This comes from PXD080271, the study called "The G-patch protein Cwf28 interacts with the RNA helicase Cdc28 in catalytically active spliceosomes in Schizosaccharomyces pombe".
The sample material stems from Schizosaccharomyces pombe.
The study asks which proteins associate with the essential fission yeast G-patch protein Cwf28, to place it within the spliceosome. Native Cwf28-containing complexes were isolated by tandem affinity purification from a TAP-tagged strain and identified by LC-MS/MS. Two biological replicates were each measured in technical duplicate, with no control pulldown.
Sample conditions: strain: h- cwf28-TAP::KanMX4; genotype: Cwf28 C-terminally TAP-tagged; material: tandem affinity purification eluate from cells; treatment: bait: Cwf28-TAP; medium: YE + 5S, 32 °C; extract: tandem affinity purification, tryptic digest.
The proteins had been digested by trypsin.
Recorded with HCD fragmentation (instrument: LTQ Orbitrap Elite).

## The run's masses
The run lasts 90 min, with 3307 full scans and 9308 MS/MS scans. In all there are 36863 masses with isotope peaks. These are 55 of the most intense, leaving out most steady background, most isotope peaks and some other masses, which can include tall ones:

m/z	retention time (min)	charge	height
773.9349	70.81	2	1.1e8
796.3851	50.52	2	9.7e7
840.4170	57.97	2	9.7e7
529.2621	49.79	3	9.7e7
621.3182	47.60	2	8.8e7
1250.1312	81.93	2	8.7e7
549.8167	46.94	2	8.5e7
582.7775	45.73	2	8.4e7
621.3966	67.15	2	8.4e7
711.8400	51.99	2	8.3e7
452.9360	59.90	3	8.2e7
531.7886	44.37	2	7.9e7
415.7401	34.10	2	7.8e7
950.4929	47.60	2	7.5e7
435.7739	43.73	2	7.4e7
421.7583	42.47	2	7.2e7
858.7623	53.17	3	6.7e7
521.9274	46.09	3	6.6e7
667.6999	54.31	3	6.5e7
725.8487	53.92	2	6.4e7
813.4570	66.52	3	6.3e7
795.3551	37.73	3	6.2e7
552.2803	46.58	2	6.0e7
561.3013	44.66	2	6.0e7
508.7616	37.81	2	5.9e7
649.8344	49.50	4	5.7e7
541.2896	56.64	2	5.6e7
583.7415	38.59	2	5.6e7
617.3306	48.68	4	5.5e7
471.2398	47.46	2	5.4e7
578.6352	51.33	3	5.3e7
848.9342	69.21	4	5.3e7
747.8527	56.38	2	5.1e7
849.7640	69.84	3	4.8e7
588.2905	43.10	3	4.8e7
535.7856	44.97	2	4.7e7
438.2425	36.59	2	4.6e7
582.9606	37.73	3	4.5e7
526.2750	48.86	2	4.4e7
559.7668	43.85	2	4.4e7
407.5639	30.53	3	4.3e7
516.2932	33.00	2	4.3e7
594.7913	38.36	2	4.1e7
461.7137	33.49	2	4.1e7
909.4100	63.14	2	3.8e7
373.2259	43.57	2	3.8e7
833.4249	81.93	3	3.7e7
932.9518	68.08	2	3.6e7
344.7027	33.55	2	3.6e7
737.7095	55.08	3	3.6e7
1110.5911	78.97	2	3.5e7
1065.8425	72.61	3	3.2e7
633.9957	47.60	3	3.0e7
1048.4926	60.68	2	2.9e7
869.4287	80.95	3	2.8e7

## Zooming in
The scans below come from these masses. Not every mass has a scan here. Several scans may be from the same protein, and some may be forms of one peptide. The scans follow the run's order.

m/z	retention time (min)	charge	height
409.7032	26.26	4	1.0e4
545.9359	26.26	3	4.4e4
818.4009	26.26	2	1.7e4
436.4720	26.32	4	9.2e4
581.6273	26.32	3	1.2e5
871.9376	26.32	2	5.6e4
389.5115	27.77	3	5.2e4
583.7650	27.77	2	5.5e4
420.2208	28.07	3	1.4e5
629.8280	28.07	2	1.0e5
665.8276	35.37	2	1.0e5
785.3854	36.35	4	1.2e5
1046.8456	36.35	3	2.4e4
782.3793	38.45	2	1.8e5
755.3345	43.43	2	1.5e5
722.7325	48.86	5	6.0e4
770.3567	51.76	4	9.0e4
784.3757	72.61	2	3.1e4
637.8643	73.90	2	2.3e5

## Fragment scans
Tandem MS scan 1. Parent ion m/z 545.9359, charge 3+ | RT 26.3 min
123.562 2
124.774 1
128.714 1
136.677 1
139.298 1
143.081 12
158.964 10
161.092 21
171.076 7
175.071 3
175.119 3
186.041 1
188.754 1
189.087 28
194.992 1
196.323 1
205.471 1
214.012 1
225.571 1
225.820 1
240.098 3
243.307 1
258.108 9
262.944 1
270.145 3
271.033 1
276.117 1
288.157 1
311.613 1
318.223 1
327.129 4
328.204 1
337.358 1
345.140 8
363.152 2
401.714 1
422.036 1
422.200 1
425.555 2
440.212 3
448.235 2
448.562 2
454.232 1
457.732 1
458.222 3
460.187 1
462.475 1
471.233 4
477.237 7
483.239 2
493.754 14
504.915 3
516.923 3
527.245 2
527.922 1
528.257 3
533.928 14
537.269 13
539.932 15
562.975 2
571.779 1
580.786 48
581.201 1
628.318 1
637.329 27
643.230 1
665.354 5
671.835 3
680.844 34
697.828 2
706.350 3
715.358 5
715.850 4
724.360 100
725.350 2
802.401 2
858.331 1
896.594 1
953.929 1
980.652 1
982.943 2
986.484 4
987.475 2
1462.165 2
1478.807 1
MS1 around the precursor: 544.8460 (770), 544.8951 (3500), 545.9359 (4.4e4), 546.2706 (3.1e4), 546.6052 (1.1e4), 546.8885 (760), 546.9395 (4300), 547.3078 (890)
Candidates: {"STSSLSSPSHSTSSKR": "near certain"}
Source protein: Eukaryotic translation initiation factor 4 gamma (tif471, Q10475)
Peaks accounted for: 175.119 = y1 | 665.354 = y6 | 401.714 = y7++ | 493.754 = y9++ | 537.269 = y10++ | 580.786 = y11++ | 637.329 = y12++ | 680.844 = y13++ | 454.232 = y13+++ | 724.360 = y14++ | 483.239 = y14+++ | 516.923 = y15+++ | 189.087 = b2 | 276.117 = b3 | 363.152 = b4 | 571.779 = y11-H2O++ | 628.318 = y12-H2O++ | 671.835 = y13-H2O++ | 715.358 = y14-H2O++ | 715.850 = y14-NH3++ | 171.076 = b2-H2O | 258.108 = b3-H2O | 345.140 = b4-H2O | 458.222 = b5-H2O | 161.092 = a2 | 539.932 = parent-H2O+++ | 175.071 = internal SS | 270.145 = internal SSL-H2O | 288.157 = internal SSL

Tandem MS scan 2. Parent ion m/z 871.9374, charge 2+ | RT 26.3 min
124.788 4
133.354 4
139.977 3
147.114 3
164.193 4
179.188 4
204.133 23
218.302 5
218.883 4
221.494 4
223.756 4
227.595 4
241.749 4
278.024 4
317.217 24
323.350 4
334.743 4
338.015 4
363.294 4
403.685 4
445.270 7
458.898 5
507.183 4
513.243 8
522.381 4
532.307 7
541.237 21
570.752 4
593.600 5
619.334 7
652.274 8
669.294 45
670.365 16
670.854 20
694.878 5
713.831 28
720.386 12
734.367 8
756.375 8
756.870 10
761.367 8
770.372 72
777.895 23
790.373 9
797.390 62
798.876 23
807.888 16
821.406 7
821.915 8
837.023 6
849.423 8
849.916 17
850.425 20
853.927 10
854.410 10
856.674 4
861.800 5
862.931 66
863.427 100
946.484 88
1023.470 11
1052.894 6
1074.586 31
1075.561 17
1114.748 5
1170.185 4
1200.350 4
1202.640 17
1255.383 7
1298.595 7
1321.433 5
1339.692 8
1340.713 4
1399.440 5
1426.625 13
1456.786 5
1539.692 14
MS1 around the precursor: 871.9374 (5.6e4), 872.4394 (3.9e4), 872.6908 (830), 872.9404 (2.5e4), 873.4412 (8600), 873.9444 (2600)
Candidates: {"TSSQHQKPETSSQIGK": "near certain"}
Source protein: Eukaryotic translation initiation factor 4 gamma (tif471, Q10475)
Peaks accounted for: 147.114 = y1 | 204.133 = y2 | 317.217 = y3 | 445.270 = y4 | 532.307 = y5 | 619.334 = y6 | 720.386 = y7 | 849.423 = y8 | 946.484 = y9 | 1074.586 = y10 | 1202.640 = y11 | 1339.692 = y12 | 670.365 = y12++ | 734.367 = y13++ | 777.895 = y14++ | 821.406 = y15++ | 541.237 = b5 | 669.294 = b6 | 797.390 = b7 | 1023.470 = b9 | 1298.595 = b12 | 713.831 = b13++ | 770.372 = b14++ | 798.876 = b15++ | 652.274 = b6-NH3 | 761.367 = b14-H2O++ | 790.373 = b15-NH3++ | 513.243 = a5 | 862.931 = parent-H2O++ | 863.427 = parent-NH3++

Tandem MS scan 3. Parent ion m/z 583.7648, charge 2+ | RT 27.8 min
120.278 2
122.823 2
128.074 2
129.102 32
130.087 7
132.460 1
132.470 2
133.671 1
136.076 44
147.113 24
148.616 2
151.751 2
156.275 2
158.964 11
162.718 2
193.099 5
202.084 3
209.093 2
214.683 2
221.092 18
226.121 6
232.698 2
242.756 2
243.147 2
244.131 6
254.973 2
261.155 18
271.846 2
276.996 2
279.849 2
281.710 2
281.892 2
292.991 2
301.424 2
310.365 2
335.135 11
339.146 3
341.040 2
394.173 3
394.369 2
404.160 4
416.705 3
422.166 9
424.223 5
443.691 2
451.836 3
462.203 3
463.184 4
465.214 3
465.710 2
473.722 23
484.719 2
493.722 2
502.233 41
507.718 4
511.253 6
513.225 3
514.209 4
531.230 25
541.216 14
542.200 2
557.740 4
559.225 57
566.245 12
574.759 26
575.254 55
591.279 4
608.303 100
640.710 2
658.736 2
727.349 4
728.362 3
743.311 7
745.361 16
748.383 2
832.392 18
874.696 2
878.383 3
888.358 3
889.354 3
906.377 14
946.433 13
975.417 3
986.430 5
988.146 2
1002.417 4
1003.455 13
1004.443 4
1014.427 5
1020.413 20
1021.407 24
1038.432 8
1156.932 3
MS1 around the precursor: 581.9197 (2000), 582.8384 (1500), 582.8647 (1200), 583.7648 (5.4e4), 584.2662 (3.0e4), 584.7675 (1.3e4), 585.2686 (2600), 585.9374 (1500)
Candidates: {"YGNSHPSYNK": "near certain"}
Source protein: Eukaryotic translation initiation factor 4 gamma (tif471, Q10475)
Peaks accounted for: 147.113 = y1 | 261.155 = y2 | 424.223 = y3 | 511.253 = y4 | 608.303 = y5 | 745.361 = y6 | 832.392 = y7 | 416.705 = y7++ | 946.433 = y8 | 473.722 = y8++ | 1003.455 = y9 | 502.233 = y9++ | 221.092 = b2 | 335.135 = b3 | 422.166 = b4 | 559.225 = b5 | 743.311 = b7 | 906.377 = b8 | 1020.413 = b9 | 129.102 = y1-H2O | 130.087 = y1-NH3 | 243.147 = y2-H2O | 244.131 = y2-NH3 | 591.279 = y5-NH3 | 727.349 = y6-H2O | 465.214 = y8-NH3++ | 986.430 = y9-NH3 | 493.722 = y9-NH3++ | 404.160 = b4-H2O | 541.216 = b5-H2O | 542.200 = b5-NH3 | 888.358 = b8-H2O | 889.354 = b8-NH3 | 1002.417 = b9-H2O | 193.099 = a2 | 394.173 = a4 | 531.230 = a5 | 878.383 = a8 | 574.759 = parent-H2O++ | 575.254 = parent-NH3++ | 202.084 = internal NS | 136.076 = immonium Y

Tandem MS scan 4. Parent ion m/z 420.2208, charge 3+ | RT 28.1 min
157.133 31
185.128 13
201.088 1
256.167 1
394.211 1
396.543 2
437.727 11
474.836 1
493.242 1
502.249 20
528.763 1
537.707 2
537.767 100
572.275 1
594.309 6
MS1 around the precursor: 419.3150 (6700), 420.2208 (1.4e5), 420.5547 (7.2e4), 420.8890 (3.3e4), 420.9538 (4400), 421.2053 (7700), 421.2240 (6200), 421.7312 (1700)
Candidates: {"ALAESQRPSSGR": "very likely"}
Source protein: Eukaryotic translation initiation factor 4 gamma (tif471, Q10475)
Peaks accounted for: 394.211 = y7++ | 437.727 = y8++ | 502.249 = y9++ | 537.767 = y10++ | 594.309 = y11++ | 396.543 = y11+++ | 185.128 = b2 | 256.167 = b3 | 493.242 = y9-H2O++ | 528.763 = y10-H2O++ | 157.133 = a2 | 201.088 = internal AE

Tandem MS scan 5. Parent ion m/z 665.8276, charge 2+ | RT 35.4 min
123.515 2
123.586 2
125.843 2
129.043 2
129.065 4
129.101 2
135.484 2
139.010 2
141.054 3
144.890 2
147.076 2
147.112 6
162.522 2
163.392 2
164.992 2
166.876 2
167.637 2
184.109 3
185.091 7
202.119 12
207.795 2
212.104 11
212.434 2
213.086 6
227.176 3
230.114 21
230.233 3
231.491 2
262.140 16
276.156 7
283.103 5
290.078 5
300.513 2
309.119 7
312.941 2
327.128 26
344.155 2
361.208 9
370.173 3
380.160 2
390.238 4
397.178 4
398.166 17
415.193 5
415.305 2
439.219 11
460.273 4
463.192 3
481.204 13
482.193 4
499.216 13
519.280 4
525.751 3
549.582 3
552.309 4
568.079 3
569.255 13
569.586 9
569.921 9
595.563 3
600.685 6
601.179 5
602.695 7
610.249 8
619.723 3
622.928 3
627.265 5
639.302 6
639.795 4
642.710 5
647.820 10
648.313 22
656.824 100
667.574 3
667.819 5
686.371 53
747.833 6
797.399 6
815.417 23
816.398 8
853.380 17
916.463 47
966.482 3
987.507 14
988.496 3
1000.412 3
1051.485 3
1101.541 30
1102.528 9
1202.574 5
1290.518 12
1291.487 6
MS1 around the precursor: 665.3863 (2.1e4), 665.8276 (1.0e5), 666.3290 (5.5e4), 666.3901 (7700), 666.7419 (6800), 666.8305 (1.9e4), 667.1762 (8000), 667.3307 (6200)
Candidates: {"QTNATEPEVVDK": "near certain"}
Source protein: Eukaryotic translation initiation factor 4 gamma (tif471, Q10475)
Peaks accounted for: 147.112 = y1 | 262.140 = y2 | 361.208 = y3 | 460.273 = y4 | 686.371 = y6 | 815.417 = y7 | 916.463 = y8 | 987.507 = y9 | 1101.541 = y10 | 1202.574 = y11 | 230.114 = b2 | 344.155 = b3 | 415.193 = b4 | 129.101 = y1-H2O | 797.399 = y7-H2O | 212.104 = b2-H2O | 213.086 = b2-NH3 | 327.128 = b3-NH3 | 397.178 = b4-H2O | 398.166 = b4-NH3 | 499.216 = b5-NH3 | 627.265 = b6-H2O | 853.380 = b8-H2O | 202.119 = a2 | 656.824 = parent-H2O++

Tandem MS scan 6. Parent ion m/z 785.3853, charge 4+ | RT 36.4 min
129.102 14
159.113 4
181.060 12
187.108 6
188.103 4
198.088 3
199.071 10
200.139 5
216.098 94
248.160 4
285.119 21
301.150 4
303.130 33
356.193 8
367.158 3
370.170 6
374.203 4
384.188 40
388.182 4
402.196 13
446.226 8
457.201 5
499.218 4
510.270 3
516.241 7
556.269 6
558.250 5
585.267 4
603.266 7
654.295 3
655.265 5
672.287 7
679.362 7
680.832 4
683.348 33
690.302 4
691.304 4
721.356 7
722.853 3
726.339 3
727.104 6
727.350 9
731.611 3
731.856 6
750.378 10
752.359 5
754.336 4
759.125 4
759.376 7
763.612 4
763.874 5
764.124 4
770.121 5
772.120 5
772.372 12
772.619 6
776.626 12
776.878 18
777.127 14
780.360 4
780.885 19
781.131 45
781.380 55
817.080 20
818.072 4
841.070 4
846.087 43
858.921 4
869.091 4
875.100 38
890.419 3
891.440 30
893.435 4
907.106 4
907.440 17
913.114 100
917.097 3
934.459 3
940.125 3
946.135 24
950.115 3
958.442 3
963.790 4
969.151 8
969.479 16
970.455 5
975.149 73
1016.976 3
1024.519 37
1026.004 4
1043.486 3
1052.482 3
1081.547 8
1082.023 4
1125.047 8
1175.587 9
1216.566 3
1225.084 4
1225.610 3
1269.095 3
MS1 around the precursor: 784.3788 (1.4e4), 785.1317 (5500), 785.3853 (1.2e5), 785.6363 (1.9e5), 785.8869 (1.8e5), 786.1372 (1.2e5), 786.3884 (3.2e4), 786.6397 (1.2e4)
Candidates: {"SQSVNSSVTSNPPHTEEPVAAKPEASSTATK": "near certain"}
Source protein: Eukaryotic translation initiation factor 4 gamma (tif471, Q10475)
Peaks accounted for: 248.160 = y2 | 891.440 = y9 | 446.226 = y9++ | 510.270 = y10++ | 679.362 = y14++ | 858.921 = y17++ | 1024.519 = y20++ | 683.348 = y20+++ | 1081.547 = y21++ | 721.356 = y21+++ | 1125.047 = y22++ | 750.378 = y22+++ | 1175.587 = y23++ | 817.080 = y24+++ | 846.087 = y25+++ | 875.100 = y26+++ | 913.114 = y27+++ | 946.135 = y28+++ | 975.149 = y29+++ | 731.611 = y29++++ | 216.098 = b2 | 303.130 = b3 | 402.196 = b4 | 516.241 = b5 | 603.266 = b6 | 690.302 = b7 | 890.419 = b9 | 907.106 = b27+++ | 129.102 = y1-H2O | 198.088 = b2-H2O | 199.071 = b2-NH3 | 285.119 = b3-H2O | 384.188 = b4-H2O | 499.218 = b5-NH3 | 585.267 = b6-H2O | 672.287 = b7-H2O | 188.103 = a2 | 374.203 = a4 | 780.885 = parent-H2O++++ | 781.131 = parent-NH3++++ | 159.113 = internal SV-CO | 187.108 = internal SV | 200.139 = internal AK | 301.150 = internal SVN | 388.182 = internal SVNS | 691.304 = internal PPHTEE | 731.856 = y29++++ isotope | 781.380 = parent-NH3++++ isotope

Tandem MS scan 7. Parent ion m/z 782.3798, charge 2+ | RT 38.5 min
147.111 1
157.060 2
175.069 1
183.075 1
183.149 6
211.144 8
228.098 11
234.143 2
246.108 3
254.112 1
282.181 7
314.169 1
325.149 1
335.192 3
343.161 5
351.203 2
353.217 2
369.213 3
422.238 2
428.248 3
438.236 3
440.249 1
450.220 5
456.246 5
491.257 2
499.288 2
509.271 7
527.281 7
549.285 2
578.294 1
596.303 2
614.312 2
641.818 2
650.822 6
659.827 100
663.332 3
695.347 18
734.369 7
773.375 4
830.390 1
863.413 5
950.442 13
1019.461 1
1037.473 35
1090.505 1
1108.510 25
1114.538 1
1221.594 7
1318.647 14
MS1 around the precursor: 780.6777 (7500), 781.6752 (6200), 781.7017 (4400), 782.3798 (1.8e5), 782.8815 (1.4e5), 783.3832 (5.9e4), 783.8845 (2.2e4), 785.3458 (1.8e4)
Candidates: {"SSAPLASSEANVDTSK": "near certain"}
Source protein: Eukaryotic translation initiation factor 4 gamma (tif471, Q10475)
Peaks accounted for: 147.111 = y1 | 234.143 = y2 | 335.192 = y3 | 450.220 = y4 | 549.285 = y5 | 663.332 = y6 | 734.369 = y7 | 863.413 = y8 | 950.442 = y9 | 1037.473 = y10 | 1108.510 = y11 | 1221.594 = y12 | 1318.647 = y13 | 659.827 = y13++ | 695.347 = y14++ | 175.069 = b2 | 246.108 = b3 | 343.161 = b4 | 456.246 = b5 | 527.281 = b6 | 614.312 = b7 | 830.390 = b9 | 1114.538 = b12 | 1019.461 = y10-H2O | 1090.505 = y11-H2O | 650.822 = y13-H2O++ | 157.060 = b2-H2O | 228.098 = b3-H2O | 325.149 = b4-H2O | 438.236 = b5-H2O | 509.271 = b6-H2O | 596.303 = b7-H2O | 428.248 = a5 | 499.288 = a6 | 773.375 = parent-H2O++ | 183.149 = internal PL-CO | 211.144 = internal PL | 282.181 = internal APL | 353.217 = internal APLA | 369.213 = internal SAPL

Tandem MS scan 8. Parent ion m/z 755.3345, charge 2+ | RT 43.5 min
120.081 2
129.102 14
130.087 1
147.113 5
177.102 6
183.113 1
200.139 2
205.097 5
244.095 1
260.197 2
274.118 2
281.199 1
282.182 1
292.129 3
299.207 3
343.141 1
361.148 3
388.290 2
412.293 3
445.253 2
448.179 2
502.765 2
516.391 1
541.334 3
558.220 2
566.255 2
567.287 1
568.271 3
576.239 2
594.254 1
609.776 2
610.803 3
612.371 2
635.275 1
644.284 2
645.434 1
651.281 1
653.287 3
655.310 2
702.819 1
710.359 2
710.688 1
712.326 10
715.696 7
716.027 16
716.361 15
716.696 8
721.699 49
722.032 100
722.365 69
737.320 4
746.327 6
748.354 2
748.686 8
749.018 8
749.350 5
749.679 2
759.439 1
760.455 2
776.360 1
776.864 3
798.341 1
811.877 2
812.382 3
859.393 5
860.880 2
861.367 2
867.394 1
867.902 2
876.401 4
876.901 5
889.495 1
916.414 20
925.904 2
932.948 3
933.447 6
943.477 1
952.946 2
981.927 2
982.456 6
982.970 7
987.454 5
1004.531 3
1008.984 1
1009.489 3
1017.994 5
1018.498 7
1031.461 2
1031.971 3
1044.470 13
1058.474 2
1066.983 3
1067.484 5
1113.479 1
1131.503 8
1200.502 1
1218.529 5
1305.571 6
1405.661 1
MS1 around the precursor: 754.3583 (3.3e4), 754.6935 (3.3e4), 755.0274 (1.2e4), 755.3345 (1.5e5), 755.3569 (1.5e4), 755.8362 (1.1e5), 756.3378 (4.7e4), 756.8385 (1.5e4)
Candidates: {"GFSSSGAGFGSGSNYK": "near certain"}
Source protein: Eukaryotic translation initiation factor 4 gamma (tif471, Q10475)
Peaks accounted for: 147.113 = y1 | 568.271 = y5 | 655.310 = y6 | 712.326 = y7 | 859.393 = y8 | 916.414 = y9 | 987.454 = y10 | 1044.470 = y11 | 1131.503 = y12 | 566.255 = y12++ | 1218.529 = y13 | 609.776 = y13++ | 1305.571 = y14 | 653.287 = y14++ | 205.097 = b2 | 292.129 = b3 | 594.254 = b7 | 651.281 = b8 | 798.341 = b9 | 1200.502 = b14 | 129.102 = y1-H2O | 130.087 = y1-NH3 | 644.284 = y14-H2O++ | 274.118 = b3-H2O | 361.148 = b4-H2O | 448.179 = b5-H2O | 576.239 = b7-H2O | 177.102 = a2 | 746.327 = parent-H2O++ | 120.081 = immonium F

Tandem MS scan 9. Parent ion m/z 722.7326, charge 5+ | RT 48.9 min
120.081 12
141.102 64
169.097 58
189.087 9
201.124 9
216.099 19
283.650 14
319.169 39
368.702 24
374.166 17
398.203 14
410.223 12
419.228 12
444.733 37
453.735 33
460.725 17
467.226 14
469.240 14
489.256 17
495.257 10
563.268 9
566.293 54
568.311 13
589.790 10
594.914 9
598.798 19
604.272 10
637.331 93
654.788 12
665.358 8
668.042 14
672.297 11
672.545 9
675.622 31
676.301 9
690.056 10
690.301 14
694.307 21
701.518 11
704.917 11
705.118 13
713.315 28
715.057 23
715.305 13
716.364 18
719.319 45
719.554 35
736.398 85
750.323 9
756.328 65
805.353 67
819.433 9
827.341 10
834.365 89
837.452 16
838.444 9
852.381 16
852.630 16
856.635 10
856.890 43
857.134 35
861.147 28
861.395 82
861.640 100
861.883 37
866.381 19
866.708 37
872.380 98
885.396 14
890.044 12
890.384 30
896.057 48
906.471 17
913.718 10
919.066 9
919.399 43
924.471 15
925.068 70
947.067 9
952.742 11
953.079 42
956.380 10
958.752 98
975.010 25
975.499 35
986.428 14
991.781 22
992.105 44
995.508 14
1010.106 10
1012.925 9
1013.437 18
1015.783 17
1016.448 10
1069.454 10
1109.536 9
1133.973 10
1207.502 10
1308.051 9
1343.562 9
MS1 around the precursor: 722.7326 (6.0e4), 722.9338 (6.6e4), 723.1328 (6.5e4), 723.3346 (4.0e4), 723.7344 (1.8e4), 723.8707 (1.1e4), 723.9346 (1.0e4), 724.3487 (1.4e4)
Candidates: {"APPSNVAVTSANSFELLEEHDHDNDGGQKDSNSK": "very likely"}
Source protein: Eukaryotic translation initiation factor 4 gamma (tif471, Q10475)
Peaks accounted for: 460.725 = y9++ | 827.341 = y15++ | 594.914 = y16+++ | 956.380 = y17++ | 1012.925 = y18++ | 675.622 = y18+++ | 1069.454 = y19++ | 713.315 = y19+++ | 1133.973 = y20++ | 756.328 = y20+++ | 805.353 = y21+++ | 834.365 = y22+++ | 1308.051 = y23++ | 872.380 = y23+++ | 1343.562 = y24++ | 896.057 = y24+++ | 925.068 = y25+++ | 958.752 = y26+++ | 991.781 = y27+++ | 169.097 = b2 | 467.226 = b5 | 566.293 = b6 | 637.331 = b7 | 736.398 = b8 | 837.452 = b9 | 924.471 = b10 | 995.508 = b11 | 819.433 = b9-H2O | 906.471 = b10-H2O | 141.102 = a2 | 719.319 = parent-NH3^5 | 189.087 = internal TS | 201.124 = internal VT | 374.166 = internal TSAN | 398.203 = internal PSNV | 469.240 = internal PSNVA | 495.257 = internal PPSNV | 568.311 = internal PSNVAV | 120.081 = immonium F

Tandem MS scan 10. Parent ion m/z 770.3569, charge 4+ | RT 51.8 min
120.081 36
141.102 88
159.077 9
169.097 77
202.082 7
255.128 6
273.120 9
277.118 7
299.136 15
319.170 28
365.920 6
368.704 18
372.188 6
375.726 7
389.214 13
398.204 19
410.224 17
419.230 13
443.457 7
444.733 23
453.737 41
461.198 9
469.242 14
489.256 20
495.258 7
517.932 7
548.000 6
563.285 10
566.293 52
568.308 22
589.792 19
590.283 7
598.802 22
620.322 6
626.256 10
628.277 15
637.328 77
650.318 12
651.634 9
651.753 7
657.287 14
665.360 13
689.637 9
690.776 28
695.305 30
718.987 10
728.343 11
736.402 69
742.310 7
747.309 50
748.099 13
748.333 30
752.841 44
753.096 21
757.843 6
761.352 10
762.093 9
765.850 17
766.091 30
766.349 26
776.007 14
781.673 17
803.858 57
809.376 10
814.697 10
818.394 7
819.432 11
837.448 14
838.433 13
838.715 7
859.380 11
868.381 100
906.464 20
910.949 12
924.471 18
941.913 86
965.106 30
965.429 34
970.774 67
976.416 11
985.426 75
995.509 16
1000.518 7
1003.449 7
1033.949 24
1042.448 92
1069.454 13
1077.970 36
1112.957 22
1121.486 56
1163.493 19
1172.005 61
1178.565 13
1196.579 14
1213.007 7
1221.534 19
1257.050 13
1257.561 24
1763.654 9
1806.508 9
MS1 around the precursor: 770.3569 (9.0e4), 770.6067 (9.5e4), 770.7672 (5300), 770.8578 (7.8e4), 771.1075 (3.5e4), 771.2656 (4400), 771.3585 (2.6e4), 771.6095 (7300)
Relative to scan 9, this peptide measures about 531.23 Da lighter. Recurring here: that scan's b2, b6, b7, b8, b9, b10 and b11. Shifted by that mass, divided by the ion's charge: scan 9's y17++ to 690.776 (y12++ here), y18++ to 747.309 (y13++ here), y19++ to 803.858 (y14++ here), y21+++ to 628.277 (y16+++ here), y22+++ to 657.287 (y17+++ here).
Candidates: {"APPSNVAVTSANSFELLEEHDHDNDGGQK": "likely", "PAPSNVAVTSANSFELLEEHDHDNDGGQK": "long shot"}
The order of two neighbouring residues is in doubt.
Source protein: Eukaryotic translation initiation factor 4 gamma (tif471, Q10475), if the peptide is right
Peaks accounted for, taking the likeliest candidate: 389.214 = y4 | 626.256 = y11++ | 690.776 = y12++ | 747.309 = y13++ | 803.858 = y14++ | 868.381 = y15++ | 941.913 = y16++ | 628.277 = y16+++ | 985.426 = y17++ | 657.287 = y17+++ | 1042.448 = y18++ | 695.305 = y18+++ | 1077.970 = y19++ | 718.987 = y19+++ | 1121.486 = y20++ | 1172.005 = y21++ | 781.673 = y21+++ | 1221.534 = y22++ | 814.697 = y22+++ | 1257.050 = y23++ | 970.774 = y27+++ | 169.097 = b2 | 566.293 = b6 | 637.328 = b7 | 736.402 = b8 | 837.448 = b9 | 924.471 = b10 | 995.509 = b11 | 1196.579 = b13 | 372.188 = y4-NH3 | 859.380 = y15-H2O++ | 976.416 = y17-H2O++ | 1033.949 = y18-NH3++ | 1069.454 = y19-NH3++ | 1112.957 = y20-NH3++ | 1163.493 = y21-NH3++ | 1213.007 = y22-NH3++ | 819.432 = b9-H2O | 906.464 = b10-H2O | 1178.565 = b13-H2O | 141.102 = a2 | 765.850 = parent-H2O++++ | 766.091 = parent-NH3++++ | 159.077 = internal SA | 202.082 = internal SN | 273.120 = internal SAN | 277.118 = internal FE | 299.136 = internal PSN | 398.204 = internal PSNV | 469.242 = internal PSNVA | 495.258 = internal PPSNV | 568.308 = internal PSNVAV | 120.081 = immonium F | 1257.561 = y23++ isotope

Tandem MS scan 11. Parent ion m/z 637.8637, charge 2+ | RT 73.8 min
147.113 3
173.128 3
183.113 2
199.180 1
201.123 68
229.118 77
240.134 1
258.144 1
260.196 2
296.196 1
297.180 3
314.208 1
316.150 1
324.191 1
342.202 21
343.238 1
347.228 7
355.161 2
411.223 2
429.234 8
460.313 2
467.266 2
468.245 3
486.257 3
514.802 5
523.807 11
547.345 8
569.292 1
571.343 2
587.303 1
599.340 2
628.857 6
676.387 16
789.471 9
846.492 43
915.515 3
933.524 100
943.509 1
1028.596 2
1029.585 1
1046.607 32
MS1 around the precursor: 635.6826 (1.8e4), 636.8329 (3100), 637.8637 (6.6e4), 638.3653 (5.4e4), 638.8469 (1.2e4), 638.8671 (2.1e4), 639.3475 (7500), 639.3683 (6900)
Candidates: {"DLLSGLESLSLK": "near certain"}
Source protein: Eukaryotic translation initiation factor 4 gamma (tif471, Q10475)
Peaks accounted for: 147.113 = y1 | 260.196 = y2 | 347.228 = y3 | 460.313 = y4 | 547.345 = y5 | 676.387 = y6 | 789.471 = y7 | 846.492 = y8 | 933.524 = y9 | 467.266 = y9++ | 1046.607 = y10 | 523.807 = y10++ | 229.118 = b2 | 342.202 = b3 | 429.234 = b4 | 486.257 = b5 | 599.340 = b6 | 915.515 = y9-H2O | 1028.596 = y10-H2O | 1029.585 = y10-NH3 | 514.802 = y10-H2O++ | 571.343 = y11-H2O++ | 324.191 = b3-H2O | 411.223 = b4-H2O | 468.245 = b5-H2O | 201.123 = a2 | 314.208 = a3 | 628.857 = parent-H2O++ | 240.134 = internal LSG-H2O | 258.144 = internal LSG

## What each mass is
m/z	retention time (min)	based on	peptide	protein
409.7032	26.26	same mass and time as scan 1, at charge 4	STSSLSSPSHSTSSKR	tif471
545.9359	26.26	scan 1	STSSLSSPSHSTSSKR	tif471
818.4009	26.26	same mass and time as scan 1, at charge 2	STSSLSSPSHSTSSKR	tif471
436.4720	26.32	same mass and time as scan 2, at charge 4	TSSQHQKPETSSQIGK	tif471
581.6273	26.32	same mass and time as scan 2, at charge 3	TSSQHQKPETSSQIGK	tif471
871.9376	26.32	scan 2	TSSQHQKPETSSQIGK	tif471
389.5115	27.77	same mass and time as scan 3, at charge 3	YGNSHPSYNK	tif471
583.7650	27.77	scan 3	YGNSHPSYNK	tif471
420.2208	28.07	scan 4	ALAESQRPSSGR	tif471
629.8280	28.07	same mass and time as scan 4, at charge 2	ALAESQRPSSGR	tif471
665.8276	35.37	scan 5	QTNATEPEVVDK	tif471
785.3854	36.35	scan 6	SQSVNSSVTSNPPHTEEPVAAKPEASSTATK	tif471
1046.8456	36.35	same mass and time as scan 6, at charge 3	SQSVNSSVTSNPPHTEEPVAAKPEASSTATK	tif471
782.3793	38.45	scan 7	SSAPLASSEANVDTSK	tif471
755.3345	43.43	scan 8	GFSSSGAGFGSGSNYK	tif471
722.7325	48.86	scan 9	APPSNVAVTSANSFELLEEHDHDNDGGQKDSNSK	tif471
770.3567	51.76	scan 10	APPSNVAVTSANSFELLEEHDHDNDGGQK (uncertain)	tif471, if the peptide is right
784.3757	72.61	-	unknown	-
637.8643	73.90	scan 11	DLLSGLESLSLK	tif471

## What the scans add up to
- Scans 1, 2, 3, 4, 5, 6, 7, 8, 9 and 11: 10 peptides of Eukaryotic translation initiation factor 4 gamma (tif471, Q10475). These scans cover residues 123-138, 199-229, 307-316, 717-744, 757-784, 909-924, 1271-1282 and 1367-1400 of its 1403 residues. Scan 10 may belong here too.